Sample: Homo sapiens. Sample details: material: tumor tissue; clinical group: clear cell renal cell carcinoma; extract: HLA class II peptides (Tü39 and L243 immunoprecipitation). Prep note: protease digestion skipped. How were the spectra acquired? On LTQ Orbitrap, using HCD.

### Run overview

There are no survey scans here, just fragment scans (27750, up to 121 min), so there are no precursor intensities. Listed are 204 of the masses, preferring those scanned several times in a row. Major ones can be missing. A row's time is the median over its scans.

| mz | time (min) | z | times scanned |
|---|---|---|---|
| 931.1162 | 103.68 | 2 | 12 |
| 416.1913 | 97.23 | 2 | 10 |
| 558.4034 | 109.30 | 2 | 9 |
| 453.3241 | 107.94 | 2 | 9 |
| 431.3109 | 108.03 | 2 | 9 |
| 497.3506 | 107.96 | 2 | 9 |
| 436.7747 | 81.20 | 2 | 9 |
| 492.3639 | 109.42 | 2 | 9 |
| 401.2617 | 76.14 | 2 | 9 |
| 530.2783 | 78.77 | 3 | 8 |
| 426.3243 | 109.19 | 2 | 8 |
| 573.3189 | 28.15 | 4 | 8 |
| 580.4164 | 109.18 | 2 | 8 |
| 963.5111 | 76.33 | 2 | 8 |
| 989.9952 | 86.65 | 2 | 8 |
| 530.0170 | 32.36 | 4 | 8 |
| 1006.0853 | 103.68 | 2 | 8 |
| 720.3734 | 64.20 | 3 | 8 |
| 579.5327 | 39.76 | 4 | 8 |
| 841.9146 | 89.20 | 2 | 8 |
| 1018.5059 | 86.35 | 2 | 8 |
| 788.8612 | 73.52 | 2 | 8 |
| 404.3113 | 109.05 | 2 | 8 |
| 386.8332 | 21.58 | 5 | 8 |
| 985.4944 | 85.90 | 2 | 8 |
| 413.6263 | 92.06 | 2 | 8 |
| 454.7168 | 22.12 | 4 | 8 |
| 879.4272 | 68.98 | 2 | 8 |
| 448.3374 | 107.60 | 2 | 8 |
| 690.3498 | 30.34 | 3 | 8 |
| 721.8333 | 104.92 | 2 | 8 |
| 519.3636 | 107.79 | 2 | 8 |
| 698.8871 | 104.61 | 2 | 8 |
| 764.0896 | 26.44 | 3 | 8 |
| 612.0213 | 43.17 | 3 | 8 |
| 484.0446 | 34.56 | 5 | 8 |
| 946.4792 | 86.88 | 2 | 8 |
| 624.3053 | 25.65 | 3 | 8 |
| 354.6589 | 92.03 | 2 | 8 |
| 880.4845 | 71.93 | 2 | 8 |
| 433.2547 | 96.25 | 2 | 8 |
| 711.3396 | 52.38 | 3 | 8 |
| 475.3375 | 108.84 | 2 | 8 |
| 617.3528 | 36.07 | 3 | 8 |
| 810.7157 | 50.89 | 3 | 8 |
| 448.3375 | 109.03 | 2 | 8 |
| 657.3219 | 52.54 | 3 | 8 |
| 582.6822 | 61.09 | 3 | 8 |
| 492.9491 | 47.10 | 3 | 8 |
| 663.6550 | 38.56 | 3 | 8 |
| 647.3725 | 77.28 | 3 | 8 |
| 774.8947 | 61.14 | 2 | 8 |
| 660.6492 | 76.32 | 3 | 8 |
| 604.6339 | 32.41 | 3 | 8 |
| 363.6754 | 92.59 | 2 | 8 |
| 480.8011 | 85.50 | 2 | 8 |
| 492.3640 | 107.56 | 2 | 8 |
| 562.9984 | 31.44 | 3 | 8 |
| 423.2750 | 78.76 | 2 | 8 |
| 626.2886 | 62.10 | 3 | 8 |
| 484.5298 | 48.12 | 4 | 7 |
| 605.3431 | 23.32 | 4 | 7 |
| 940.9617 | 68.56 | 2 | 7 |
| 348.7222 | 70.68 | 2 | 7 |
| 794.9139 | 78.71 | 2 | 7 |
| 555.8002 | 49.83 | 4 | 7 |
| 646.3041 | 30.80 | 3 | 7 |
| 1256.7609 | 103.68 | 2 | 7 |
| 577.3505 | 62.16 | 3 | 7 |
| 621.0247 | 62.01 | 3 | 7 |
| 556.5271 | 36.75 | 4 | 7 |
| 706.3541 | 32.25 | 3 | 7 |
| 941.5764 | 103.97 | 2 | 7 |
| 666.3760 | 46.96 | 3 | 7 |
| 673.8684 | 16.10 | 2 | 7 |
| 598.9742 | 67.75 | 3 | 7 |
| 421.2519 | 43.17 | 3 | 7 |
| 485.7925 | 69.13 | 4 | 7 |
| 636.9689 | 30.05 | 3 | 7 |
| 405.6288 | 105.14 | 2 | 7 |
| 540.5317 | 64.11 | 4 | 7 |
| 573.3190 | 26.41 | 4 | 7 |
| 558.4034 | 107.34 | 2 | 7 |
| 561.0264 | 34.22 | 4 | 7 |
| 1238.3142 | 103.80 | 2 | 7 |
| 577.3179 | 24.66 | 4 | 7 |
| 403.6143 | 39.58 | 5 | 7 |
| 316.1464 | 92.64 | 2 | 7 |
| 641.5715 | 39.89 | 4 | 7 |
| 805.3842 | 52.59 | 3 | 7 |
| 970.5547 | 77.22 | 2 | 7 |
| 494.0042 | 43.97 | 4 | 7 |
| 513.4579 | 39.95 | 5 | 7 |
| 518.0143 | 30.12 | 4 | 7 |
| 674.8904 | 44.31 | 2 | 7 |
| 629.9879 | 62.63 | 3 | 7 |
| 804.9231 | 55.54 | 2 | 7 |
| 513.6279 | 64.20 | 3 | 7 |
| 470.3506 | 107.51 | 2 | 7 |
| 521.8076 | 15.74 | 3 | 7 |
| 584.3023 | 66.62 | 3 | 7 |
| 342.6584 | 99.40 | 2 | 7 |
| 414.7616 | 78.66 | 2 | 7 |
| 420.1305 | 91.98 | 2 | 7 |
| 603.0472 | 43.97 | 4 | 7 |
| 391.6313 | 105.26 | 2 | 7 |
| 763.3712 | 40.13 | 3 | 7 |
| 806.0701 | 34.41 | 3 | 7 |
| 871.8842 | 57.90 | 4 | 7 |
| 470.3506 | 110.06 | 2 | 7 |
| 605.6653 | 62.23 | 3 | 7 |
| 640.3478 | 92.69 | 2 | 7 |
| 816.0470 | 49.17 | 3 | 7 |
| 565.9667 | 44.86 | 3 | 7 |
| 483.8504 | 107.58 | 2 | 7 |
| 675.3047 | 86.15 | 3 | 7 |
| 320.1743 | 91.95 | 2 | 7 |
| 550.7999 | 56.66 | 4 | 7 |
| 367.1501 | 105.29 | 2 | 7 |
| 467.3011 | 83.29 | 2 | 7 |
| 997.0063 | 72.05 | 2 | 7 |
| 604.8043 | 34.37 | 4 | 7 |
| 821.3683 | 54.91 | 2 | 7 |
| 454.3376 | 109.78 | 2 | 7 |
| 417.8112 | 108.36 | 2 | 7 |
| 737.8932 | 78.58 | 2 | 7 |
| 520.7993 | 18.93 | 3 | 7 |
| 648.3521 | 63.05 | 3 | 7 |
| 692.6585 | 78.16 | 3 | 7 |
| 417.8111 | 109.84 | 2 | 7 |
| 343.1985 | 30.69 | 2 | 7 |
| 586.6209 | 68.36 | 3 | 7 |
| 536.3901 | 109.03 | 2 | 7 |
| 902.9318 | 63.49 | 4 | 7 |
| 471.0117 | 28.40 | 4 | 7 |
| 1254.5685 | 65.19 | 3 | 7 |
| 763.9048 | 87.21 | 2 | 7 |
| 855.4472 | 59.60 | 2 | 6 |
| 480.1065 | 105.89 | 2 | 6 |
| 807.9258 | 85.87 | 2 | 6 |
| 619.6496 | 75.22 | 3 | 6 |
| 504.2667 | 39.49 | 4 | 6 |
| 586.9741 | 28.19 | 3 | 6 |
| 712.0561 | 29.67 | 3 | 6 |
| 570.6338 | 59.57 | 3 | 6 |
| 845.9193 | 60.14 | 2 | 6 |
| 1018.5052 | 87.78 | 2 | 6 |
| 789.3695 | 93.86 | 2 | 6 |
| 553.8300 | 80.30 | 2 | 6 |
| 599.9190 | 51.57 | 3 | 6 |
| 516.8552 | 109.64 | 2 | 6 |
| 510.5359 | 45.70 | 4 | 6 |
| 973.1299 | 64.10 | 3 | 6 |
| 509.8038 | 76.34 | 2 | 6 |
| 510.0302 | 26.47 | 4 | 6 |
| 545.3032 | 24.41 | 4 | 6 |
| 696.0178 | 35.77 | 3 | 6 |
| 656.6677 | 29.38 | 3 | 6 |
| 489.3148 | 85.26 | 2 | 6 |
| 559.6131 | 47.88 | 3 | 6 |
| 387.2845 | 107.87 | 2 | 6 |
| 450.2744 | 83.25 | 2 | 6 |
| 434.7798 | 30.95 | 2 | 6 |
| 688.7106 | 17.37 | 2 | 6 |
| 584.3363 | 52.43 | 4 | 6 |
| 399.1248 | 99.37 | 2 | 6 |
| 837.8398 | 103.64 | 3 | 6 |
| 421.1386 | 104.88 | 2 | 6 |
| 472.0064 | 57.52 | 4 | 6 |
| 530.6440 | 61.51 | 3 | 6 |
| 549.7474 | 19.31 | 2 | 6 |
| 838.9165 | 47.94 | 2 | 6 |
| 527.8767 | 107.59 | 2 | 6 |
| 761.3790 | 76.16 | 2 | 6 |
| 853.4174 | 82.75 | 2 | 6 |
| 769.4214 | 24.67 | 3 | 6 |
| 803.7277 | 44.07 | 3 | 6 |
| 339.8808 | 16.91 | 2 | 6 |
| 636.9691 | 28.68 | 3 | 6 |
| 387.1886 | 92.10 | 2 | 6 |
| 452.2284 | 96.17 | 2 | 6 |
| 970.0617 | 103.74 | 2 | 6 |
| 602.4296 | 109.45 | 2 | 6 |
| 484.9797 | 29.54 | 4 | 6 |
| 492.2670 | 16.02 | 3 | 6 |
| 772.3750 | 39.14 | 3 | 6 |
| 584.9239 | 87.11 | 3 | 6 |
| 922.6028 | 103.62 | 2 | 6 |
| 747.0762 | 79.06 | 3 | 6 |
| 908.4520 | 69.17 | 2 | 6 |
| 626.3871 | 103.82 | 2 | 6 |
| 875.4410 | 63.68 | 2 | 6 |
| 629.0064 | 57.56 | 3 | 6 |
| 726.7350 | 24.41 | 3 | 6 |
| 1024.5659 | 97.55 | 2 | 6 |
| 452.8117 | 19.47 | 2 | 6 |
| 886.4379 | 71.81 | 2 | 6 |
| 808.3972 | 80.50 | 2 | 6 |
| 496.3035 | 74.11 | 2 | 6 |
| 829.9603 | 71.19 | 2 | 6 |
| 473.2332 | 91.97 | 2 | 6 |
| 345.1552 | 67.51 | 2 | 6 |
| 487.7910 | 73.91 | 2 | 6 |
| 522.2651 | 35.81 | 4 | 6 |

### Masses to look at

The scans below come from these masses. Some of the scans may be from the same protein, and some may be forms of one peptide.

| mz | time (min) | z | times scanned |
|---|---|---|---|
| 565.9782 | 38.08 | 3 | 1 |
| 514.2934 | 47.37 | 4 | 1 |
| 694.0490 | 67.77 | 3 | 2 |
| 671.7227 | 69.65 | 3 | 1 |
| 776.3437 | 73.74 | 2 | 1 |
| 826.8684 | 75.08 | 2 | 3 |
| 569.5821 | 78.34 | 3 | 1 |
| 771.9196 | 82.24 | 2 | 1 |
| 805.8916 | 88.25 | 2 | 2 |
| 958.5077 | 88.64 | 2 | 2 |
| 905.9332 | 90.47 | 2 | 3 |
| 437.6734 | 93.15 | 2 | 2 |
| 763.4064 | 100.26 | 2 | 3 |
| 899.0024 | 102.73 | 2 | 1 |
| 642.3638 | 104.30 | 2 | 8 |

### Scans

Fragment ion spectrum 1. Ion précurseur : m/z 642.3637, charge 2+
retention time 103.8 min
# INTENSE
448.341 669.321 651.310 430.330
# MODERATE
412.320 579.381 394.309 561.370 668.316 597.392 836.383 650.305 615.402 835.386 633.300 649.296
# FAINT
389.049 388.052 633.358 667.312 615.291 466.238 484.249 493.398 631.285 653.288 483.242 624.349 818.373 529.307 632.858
Fragment assignments: nothing assigned
Best match: none found

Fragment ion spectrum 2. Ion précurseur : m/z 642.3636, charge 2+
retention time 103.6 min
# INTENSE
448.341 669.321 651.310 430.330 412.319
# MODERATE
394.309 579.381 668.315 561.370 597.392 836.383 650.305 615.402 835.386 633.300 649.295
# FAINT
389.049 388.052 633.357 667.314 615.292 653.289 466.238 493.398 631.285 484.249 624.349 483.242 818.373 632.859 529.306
Fragment assignments: nothing assigned
Best match: not identified

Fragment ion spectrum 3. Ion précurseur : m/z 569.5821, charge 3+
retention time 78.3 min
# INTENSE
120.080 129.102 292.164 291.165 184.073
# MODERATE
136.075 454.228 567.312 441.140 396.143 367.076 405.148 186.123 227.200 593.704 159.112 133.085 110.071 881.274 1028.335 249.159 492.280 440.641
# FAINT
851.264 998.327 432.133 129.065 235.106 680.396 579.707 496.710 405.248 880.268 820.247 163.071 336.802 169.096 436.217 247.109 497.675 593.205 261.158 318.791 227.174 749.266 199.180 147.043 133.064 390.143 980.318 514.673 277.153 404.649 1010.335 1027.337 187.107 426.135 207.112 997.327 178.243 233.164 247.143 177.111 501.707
Fragment assignments: 110.07 [immonium H], 120.08 [immonium F], 292.16 [y5^2]
Best match: KSFSDCEPDDNHLSI
Estimated confidence: long shot
Source protein: Glutamate receptor ionotropic, NMDA 2A (GRIN2A, Q12879), if the peptide is right

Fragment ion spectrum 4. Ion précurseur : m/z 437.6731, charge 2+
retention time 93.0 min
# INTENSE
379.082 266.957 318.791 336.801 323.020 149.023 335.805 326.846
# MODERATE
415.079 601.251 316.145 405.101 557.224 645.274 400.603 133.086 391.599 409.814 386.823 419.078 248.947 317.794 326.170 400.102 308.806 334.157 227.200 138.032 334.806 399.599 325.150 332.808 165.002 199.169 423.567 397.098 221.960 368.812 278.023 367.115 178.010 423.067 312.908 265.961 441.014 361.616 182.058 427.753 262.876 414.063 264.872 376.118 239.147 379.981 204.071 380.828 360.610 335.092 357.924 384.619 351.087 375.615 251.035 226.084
Fragment assignments: nothing assigned
Best match: unidentified

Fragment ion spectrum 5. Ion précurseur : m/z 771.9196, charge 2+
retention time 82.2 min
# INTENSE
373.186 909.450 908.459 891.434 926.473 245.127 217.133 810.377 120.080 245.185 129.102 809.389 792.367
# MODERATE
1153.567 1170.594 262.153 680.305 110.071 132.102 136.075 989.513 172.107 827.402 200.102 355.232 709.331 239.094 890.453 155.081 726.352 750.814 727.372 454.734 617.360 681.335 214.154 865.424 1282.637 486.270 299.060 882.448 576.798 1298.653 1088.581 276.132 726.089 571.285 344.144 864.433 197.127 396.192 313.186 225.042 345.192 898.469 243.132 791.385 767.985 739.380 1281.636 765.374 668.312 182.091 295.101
Fragment assignments: 110.07 [immonium H], 120.08 [immonium F], 132.10 [y1], 172.11 [a2], 182.09 [b2-H2O], 197.13 [internal VP], 200.10 [b2], 217.13 [internal PF-CO], 243.13 [internal LE], 245.13 [internal PF], 245.19 [y2], 276.13 [internal FQ], 313.19 [b3], 355.23 [y3-H2O], 373.19 [internal PFQ], 454.73 [b8-H2O^2], 486.27 [internal PFQL], 571.29 [b5-H2O], 576.80 [b10-H2O^2], 617.36 [y5], 709.33 [b6-NH3], 726.35 [b6], 809.39 [b7-H2O], 810.38 [b7-NH3], 827.40 [b7], 898.47 [a8], 908.46 [b8-H2O], 909.45 [b8-NH3], 926.47 [b8], 1153.57 [b10-NH3], 1170.59 [b10], 1281.64 [b11-NH3], 1282.64 [b11-NH3 isotope], 1298.65 [b11]
Best match: QALEFHTVPFQLL
Estimated confidence: near certain
Source protein: Galectin-3-binding protein (LGALS3BP, Q08380)

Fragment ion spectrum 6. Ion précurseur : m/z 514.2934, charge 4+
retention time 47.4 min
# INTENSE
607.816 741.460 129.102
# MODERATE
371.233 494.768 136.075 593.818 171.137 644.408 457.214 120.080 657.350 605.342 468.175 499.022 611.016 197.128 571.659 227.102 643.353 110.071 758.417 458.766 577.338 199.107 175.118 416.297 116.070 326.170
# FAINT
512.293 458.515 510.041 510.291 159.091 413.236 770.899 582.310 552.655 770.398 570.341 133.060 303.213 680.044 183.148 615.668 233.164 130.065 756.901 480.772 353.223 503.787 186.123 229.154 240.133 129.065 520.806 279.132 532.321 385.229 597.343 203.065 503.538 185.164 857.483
Fragment assignments: 136.08 [immonium Y], 175.12 [y1], 197.13 [internal VP], 199.11 [internal PE-CO], 227.10 [internal PE], 303.21 [y2], 326.17 [internal PEV], 371.23 [y6^2], 413.24 [b7^2], 416.30 [y3], 457.21 [b4], 494.77 [b8^2], 532.32 [internal VRLY], 571.66 [y14^3], 607.82 [b10^2], 644.41 [y5], 657.35 [b11^2], 741.46 [y6], 770.40 [b13^2], 770.90 [b13^2 isotope]
Best match: RGQDVRLYPEVPEVLKR
Estimated confidence: near certain
Source protein: Magnesium-dependent phosphatase 1 (MDP1, Q86V88)

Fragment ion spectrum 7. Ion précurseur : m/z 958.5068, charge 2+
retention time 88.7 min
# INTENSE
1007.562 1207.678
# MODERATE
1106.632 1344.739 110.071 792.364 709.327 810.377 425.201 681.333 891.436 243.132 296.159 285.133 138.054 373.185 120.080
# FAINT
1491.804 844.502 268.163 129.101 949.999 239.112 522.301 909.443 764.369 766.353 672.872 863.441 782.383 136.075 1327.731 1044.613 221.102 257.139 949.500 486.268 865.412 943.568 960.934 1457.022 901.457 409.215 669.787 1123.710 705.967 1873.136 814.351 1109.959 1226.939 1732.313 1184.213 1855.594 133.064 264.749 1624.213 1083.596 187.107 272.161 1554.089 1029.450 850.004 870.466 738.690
Fragment assignments: 110.07 [immonium H], 120.08 [immonium F], 136.08 [immonium Y], 221.10 [internal HT-H2O], 239.11 [internal HT], 243.13 [internal LE], 257.14 [internal FH-CO], 268.16 [a3], 285.13 [internal FH], 296.16 [b3], 373.19 [internal PFQ], 409.22 [y3], 425.20 [b4], 486.27 [internal PFQL], 522.30 [y4], 672.87 [y11^2], 681.33 [a6], 709.33 [b6], 782.38 [a7], 792.36 [b7-H2O], 810.38 [b7], 891.44 [b8-H2O], 909.44 [b8], 949.50 [precursor-H2O^2], 950.00 [precursor-H2O^2 isotope], 1007.56 [y8], 1106.63 [y9], 1207.68 [y10], 1344.74 [y11], 1491.80 [y12]
Best match: [Gln->pyro-Glu]-QALEFHTVPFQLLARY
Estimated confidence: near certain
Source protein: Galectin-3-binding protein (LGALS3BP, Q08380)

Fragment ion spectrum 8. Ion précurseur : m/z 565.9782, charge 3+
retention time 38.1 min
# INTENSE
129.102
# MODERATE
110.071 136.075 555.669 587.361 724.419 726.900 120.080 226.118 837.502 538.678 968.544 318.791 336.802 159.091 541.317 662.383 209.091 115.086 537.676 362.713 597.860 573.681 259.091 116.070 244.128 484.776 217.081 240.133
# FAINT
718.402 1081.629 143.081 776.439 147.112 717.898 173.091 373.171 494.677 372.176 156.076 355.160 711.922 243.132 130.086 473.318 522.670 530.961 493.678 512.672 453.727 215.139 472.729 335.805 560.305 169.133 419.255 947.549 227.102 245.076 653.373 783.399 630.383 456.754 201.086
Fragment assignments: 110.07 [immonium H], 226.12 [b2-H2O], 227.10 [b2-NH3], 244.13 [b2], 355.16 [b3-H2O], 362.71 [y6^2], 372.18 [internal EEI], 373.17 [b3], 419.26 [y7^2], 473.32 [y4], 484.78 [y8^2], 541.32 [y9^2], 560.31 [precursor-NH3^3], 587.36 [y5], 597.86 [y10^2], 653.37 [y11-H2O^2], 662.38 [y11^2], 717.90 [y12-H2O^2], 718.40 [y12-H2O^2 isotope], 724.42 [y6], 726.90 [y12^2], 837.50 [y7], 968.54 [y8], 1081.63 [y9]
Best match: DKEEILMLHNKLRG
Estimated confidence: near certain
Source protein: Cysteine-rich secretory protein LCCL domain-containing 2 (CRISPLD2, Q9H0B8)

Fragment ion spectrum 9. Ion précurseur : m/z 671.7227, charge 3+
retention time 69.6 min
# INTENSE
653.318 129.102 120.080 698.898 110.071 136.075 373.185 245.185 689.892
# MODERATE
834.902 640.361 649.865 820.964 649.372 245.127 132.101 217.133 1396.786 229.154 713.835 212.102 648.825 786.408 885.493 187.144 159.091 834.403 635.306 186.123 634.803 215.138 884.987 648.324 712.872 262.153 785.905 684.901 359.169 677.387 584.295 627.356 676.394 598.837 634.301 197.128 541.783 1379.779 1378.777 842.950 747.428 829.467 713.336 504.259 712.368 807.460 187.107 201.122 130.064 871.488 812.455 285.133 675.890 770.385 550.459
Relative to scan 5, this peptide measures about 470.32 Da heavier. Shared peaks include scan 5's y1 and y2. Shifted by that mass: that scan's b8 to 1396.79 (b12 here).
Fragment assignments: 110.07 [immonium H], 120.08 [immonium F], 129.10 [b2^2], 132.10 [y1], 187.14 [internal TL-CO], 197.13 [internal VP], 201.12 [internal TV], 215.14 [internal TL], 217.13 [internal PF-CO], 245.13 [internal PF], 245.19 [y2], 285.13 [internal FH], 373.19 [internal PFQ], 598.84 [b10^2], 640.36 [b11-H2O^2], 649.37 [b11^2], 689.89 [b12-H2O^2], 698.90 [b12^2], 747.43 [b13^2], 820.96 [b14^2], 884.99 [b15^2], 885.49 [b15^2 isotope], 1378.78 [b12-H2O], 1379.78 [b12-H2O isotope], 1396.79 [b12]
Best match: KKTLQALEFHTVPFQLL
Estimated confidence: near certain
Source protein: Galectin-3-binding protein (LGALS3BP, Q08380)

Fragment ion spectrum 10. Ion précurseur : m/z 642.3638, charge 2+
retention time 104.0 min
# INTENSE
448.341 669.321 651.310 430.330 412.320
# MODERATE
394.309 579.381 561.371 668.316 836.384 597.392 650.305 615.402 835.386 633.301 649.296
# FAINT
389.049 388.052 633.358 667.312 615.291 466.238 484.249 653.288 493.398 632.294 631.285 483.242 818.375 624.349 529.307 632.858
Fragment assignments: nothing assigned
Best match: unidentified

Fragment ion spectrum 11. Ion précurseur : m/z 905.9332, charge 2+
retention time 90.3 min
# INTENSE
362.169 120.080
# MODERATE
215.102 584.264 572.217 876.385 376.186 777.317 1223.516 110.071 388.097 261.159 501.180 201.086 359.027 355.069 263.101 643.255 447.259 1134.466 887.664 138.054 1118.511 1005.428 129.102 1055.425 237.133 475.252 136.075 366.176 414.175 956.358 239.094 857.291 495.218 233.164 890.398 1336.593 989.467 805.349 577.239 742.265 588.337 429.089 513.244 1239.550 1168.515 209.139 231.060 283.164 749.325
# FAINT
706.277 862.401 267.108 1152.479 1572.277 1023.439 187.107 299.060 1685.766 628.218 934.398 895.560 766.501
Fragment assignments: 110.07 [immonium H], 120.08 [immonium F], 136.08 [immonium Y], 187.11 [a2], 201.09 [y2-H2O], 215.10 [b2], 362.17 [b3], 366.18 [internal EHV], 376.19 [internal DFL], 414.18 [internal FEH], 447.26 [a4], 475.25 [b4], 495.22 [internal EHVE], 513.24 [internal FEHV], 577.24 [internal YFEH], 584.26 [y5], 588.34 [b5], 1005.43 [y8-H2O], 1023.44 [y8], 1134.47 [y9-H2O], 1152.48 [y9], 1223.52 [y10], 1336.59 [y11]
Best match: VDFLIAEYFEHVEEA
Estimated confidence: near certain
Source protein: Betaine--homocysteine S-methyltransferase 1 (BHMT, Q93088) (or a close relative)

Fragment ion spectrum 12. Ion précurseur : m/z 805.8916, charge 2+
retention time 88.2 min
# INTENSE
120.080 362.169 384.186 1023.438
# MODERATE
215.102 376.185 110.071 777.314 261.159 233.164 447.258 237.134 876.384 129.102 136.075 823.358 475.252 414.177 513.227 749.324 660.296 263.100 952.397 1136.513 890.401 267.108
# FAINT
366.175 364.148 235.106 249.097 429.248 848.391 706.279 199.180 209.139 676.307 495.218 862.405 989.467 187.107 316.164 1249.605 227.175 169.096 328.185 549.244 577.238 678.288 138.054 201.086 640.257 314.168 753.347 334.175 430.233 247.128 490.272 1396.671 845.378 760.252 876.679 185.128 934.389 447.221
Compared with scan 11, this peptide measures about 200.08 Da lighter. The peaks in common include scan 11's b2, b3 and b4. Moved by the same mass: that scan's y5 to 384.19 (y3 here), y8 to 823.36 (y6 here), y9 to 952.40 (y7 here), y10 to 1023.44 (y8 here), y11 to 1136.51 (y9 here).
Fragment assignments: 110.07 [immonium H], 120.08 [immonium F], 136.08 [immonium Y], 185.13 [internal IA], 187.11 [a2], 199.18 [internal LI-CO], 201.09 [internal AE], 209.14 [internal HV-CO], 215.10 [b2], 227.18 [internal LI], 233.16 [internal FL-CO], 235.11 [internal DF-CO], 237.13 [internal HV], 247.13 [y2], 249.10 [internal EH-H2O], 261.16 [internal FL], 263.10 [internal DF], 267.11 [internal EH], 314.17 [internal IAE], 334.18 [a3], 362.17 [b3], 364.15 [internal AEY], 366.18 [y3-H2O], 376.19 [internal DFL], 384.19 [y3], 414.18 [internal FEH], 447.26 [a4], 475.25 [b4], 495.22 [y4-H2O], 513.23 [y4], 577.24 [internal YFEH], 660.30 [y5], 823.36 [y6], 934.39 [y7-H2O], 952.40 [y7], 1023.44 [y8], 1136.51 [y9], 1249.61 [y10], 1396.67 [y11]
Best match: VDFLIAEYFEHVE
Estimated confidence: near certain
Source protein: Betaine--homocysteine S-methyltransferase 1 (BHMT, Q93088) (or a close relative)

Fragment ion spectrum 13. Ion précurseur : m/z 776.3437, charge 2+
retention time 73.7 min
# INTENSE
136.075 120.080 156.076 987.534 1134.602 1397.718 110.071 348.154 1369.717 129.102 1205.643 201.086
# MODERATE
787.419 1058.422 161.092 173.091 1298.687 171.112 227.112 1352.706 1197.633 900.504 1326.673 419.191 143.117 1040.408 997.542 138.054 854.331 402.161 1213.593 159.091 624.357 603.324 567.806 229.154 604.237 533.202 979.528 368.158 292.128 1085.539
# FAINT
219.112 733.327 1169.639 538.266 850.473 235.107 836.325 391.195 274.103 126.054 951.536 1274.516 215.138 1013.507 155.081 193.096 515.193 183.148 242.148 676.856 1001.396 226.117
Fragment assignments: 120.08 [immonium F], 136.08 [immonium Y], 161.09 [y2], 242.15 [y3-H2O], 274.10 [b3], 292.13 [internal GYA], 368.16 [internal YFG], 391.20 [internal GYAV], 402.16 [b4], 515.19 [b5-H2O], 533.20 [b5], 604.24 [b6], 836.33 [b8-H2O], 854.33 [b8], 1001.40 [b9], 1040.41 [b10-H2O], 1058.42 [b10], 1274.52 [b12-H2O]
Best match: SGEQMASYFGYAVAA
Estimated confidence: near certain
Source protein: Integrin alpha-5 (ITGA5, P08648)
Apparently also in the isolation window: AEFAFSLYRQLAH, 2+, precursor 776.90. Ions: 156.08 [y1], 201.09 [b2], 227.11 [y2], 348.15 [b3], 419.19 [b4], 624.36 [y5], 787.42 [y6], 900.50 [y7], 987.53 [y8], 1085.54 [b9], 1134.60 [y9], 1205.64 [y10], 1213.59 [b10], 1326.67 [b11], 1352.71 [y11], 1397.72 [b12]

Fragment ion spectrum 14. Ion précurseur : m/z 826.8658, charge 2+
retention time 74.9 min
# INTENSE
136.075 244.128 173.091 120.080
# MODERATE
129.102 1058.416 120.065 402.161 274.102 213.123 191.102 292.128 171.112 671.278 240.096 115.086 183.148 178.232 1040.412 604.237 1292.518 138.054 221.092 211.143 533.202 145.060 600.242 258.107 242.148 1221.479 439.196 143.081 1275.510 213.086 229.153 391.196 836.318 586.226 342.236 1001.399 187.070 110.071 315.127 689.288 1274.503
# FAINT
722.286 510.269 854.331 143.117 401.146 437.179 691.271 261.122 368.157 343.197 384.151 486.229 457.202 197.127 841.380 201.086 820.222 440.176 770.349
Against scan 13, this peptide measures about 101.04 Da heavier. The peaks in common include scan 13's b3, b4, b5, b6, b8, b9 and b10.
Fragment assignments: 115.09 [internal AA-CO], 120.07 [y1], 120.08 [immonium F], 136.08 [immonium Y], 143.08 [internal AA], 143.12 [internal AV-CO], 145.06 [b2], 171.11 [internal AV], 173.09 [y2-H2O], 187.07 [internal GE], 191.10 [y2], 221.09 [internal GY], 240.10 [internal EQ-H2O], 242.15 [internal AVA], 244.13 [y3-H2O], 258.11 [internal EQ], 274.10 [b3], 292.13 [internal GYA], 315.13 [internal GEQ], 343.20 [y4-H2O], 368.16 [internal YFG], 384.15 [b4-H2O], 391.20 [internal GYAV], 402.16 [b4], 439.20 [internal FGYA], 533.20 [b5], 586.23 [b6-H2O], 604.24 [b6], 691.27 [b7], 836.32 [b8-H2O], 854.33 [b8], 1001.40 [b9], 1040.41 [b10-H2O], 1058.42 [b10], 1221.48 [b11], 1274.50 [b12-H2O], 1275.51 [b12-H2O isotope], 1292.52 [b12]
Best match: SGEQMASYFGYAVAAT
Estimated confidence: near certain
Source protein: Integrin alpha-5 (ITGA5, P08648)

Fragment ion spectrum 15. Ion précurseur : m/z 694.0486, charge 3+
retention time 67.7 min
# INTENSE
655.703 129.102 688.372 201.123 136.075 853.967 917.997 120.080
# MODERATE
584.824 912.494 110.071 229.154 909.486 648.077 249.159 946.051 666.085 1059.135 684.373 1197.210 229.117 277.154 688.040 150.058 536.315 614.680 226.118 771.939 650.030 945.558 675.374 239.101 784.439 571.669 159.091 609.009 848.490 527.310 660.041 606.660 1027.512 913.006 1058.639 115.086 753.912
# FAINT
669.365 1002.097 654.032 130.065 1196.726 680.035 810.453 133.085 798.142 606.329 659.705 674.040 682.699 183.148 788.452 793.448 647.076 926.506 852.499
Fragment assignments: 120.08 [immonium F], 136.08 [immonium Y], 201.12 [a2], 229.12 [b2], 239.10 [y2], 527.31 [b9^2], 584.82 [b10^2], 655.70 [y16^3], 675.37 [y11-H2O^2], 684.37 [y11^2], 688.04 [precursor-H2O^3], 688.37 [precursor-NH3^3], 753.91 [y12-NH3^2], 784.44 [b7], 810.45 [y13-NH3^2], 848.49 [b14-NH3^2], 853.97 [y14-NH3^2], 912.49 [y7], 913.01 [b15-NH3^2], 918.00 [y15-NH3^2], 926.51 [y15^2], 1027.51 [y8]
Best match: DLQSIRALRDFLRKEYG
Estimated confidence: very likely
Source protein: Carbonyl reductase [NADPH] 1 (CBR1, P16152) (or a close relative)

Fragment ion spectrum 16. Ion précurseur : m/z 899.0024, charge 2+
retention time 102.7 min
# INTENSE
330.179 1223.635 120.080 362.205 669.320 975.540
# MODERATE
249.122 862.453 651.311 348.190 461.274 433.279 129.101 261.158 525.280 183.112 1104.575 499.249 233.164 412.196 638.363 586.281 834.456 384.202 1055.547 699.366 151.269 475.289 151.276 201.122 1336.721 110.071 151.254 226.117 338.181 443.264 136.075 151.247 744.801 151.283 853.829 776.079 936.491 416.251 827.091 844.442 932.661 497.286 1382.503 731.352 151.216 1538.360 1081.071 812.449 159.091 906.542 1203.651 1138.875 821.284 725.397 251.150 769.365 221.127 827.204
Fragment assignments: 110.07 [immonium H], 120.08 [immonium F], 159.09 [immonium W], 183.11 [b2-H2O], 201.12 [b2], 226.12 [internal PAG], 330.18 [b3-H2O], 338.18 [internal LSH], 348.19 [b3], 362.21 [internal TFL], 412.20 [internal PAGW], 433.28 [a4], 443.26 [b4-H2O], 461.27 [b4], 475.29 [internal TFLL], 499.25 [y4], 525.28 [internal PAGWI], 586.28 [y5], 638.36 [internal PAGWIL], 699.37 [y6], 812.45 [y7], 1055.55 [y9], 1223.64 [y11], 1336.72 [y12]
Best match: VTFLLPAGWILSHLET
Estimated confidence: near certain
Source protein: Cytochrome c oxidase subunit 8A, mitochondrial (COX8A, P10176)

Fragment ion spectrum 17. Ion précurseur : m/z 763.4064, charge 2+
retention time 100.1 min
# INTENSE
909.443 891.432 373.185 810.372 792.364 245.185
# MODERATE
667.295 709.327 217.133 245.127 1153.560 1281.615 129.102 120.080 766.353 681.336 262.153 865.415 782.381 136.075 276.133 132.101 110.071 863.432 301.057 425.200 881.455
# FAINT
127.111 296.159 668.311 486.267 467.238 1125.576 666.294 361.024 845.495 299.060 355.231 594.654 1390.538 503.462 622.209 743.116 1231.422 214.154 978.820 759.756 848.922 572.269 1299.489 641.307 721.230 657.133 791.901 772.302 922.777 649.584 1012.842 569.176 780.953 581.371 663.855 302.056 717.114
Relative to scan 5, the neutral mass is about 17.03 Da lighter. Recurring here: that scan's y1 and y2. Moved by the same mass: that scan's b3 to 296.16, b6 to 709.33, b7 to 810.37, b8 to 909.44, b10 to 1153.56.
Fragment assignments: 110.07 [immonium H], 120.08 [immonium F], 132.10 [y1], 217.13 [internal PF-CO], 245.13 [internal PF], 245.19 [y2], 276.13 [internal FQ], 296.16 [b3], 355.23 [y3-H2O], 373.19 [internal PFQ], 425.20 [b4], 486.27 [internal PFQL], 572.27 [b5], 641.31 [b11^2], 663.86 [y11-NH3^2], 681.34 [a6], 709.33 [b6], 782.38 [a7], 792.36 [b7-H2O], 810.37 [b7], 891.43 [b8-H2O], 909.44 [b8], 1153.56 [b10], 1281.62 [b11]
Best match: [Gln->pyro-Glu]-QALEFHTVPFQLL
Estimated confidence: near certain
Source protein: Galectin-3-binding protein (LGALS3BP, Q08380)

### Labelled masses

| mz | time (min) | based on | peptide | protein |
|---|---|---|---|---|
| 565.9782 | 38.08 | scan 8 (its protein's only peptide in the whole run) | DKEEILMLHNKLRG | CRISPLD2 (rests on one peptide) |
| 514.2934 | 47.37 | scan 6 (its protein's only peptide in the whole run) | RGQDVRLYPEVPEVLKR | MDP1 (rests on one peptide) |
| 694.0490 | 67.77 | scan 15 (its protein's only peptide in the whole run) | DLQSIRALRDFLRKEYG | CBR1 (or a close relative) (rests on one peptide) |
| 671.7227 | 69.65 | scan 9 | KKTLQALEFHTVPFQLL | LGALS3BP |
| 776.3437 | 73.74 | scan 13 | SGEQMASYFGYAVAA | ITGA5 |
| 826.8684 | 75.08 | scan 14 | SGEQMASYFGYAVAAT | ITGA5 |
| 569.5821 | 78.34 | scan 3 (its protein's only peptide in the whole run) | KSFSDCEPDDNHLSI (only a guess) | GRIN2A, if the peptide is right (rests on one peptide) |
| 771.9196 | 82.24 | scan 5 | QALEFHTVPFQLL | LGALS3BP |
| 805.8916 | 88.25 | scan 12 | VDFLIAEYFEHVE | BHMT (or a close relative) |
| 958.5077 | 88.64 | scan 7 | [Gln->pyro-Glu]-QALEFHTVPFQLLARY | LGALS3BP |
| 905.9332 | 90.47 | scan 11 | VDFLIAEYFEHVEEA | BHMT (or a close relative) |
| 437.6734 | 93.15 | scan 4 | no label | - |
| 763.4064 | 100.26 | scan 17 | [Gln->pyro-Glu]-QALEFHTVPFQLL | LGALS3BP |
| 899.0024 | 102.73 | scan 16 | VTFLLPAGWILSHLET | COX8A |
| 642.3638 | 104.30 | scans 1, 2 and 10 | no label | - |

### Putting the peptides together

- Scans 5, 7, 9 and 17: 3 peptides of Galectin-3-binding protein (LGALS3BP, Q08380). These scans cover residues 375-394 of its 585 residues.
- Scans 11 and 12: 2 peptides of Betaine--homocysteine S-methyltransferase 1 (BHMT, Q93088). These scans cover residues 153-167 of its 406 residues. Each could also come from a close relative.
- Scans 13 and 14: 2 peptides of Integrin alpha-5 (ITGA5, P08648). These scans cover residues 318-333 of its 1049 residues.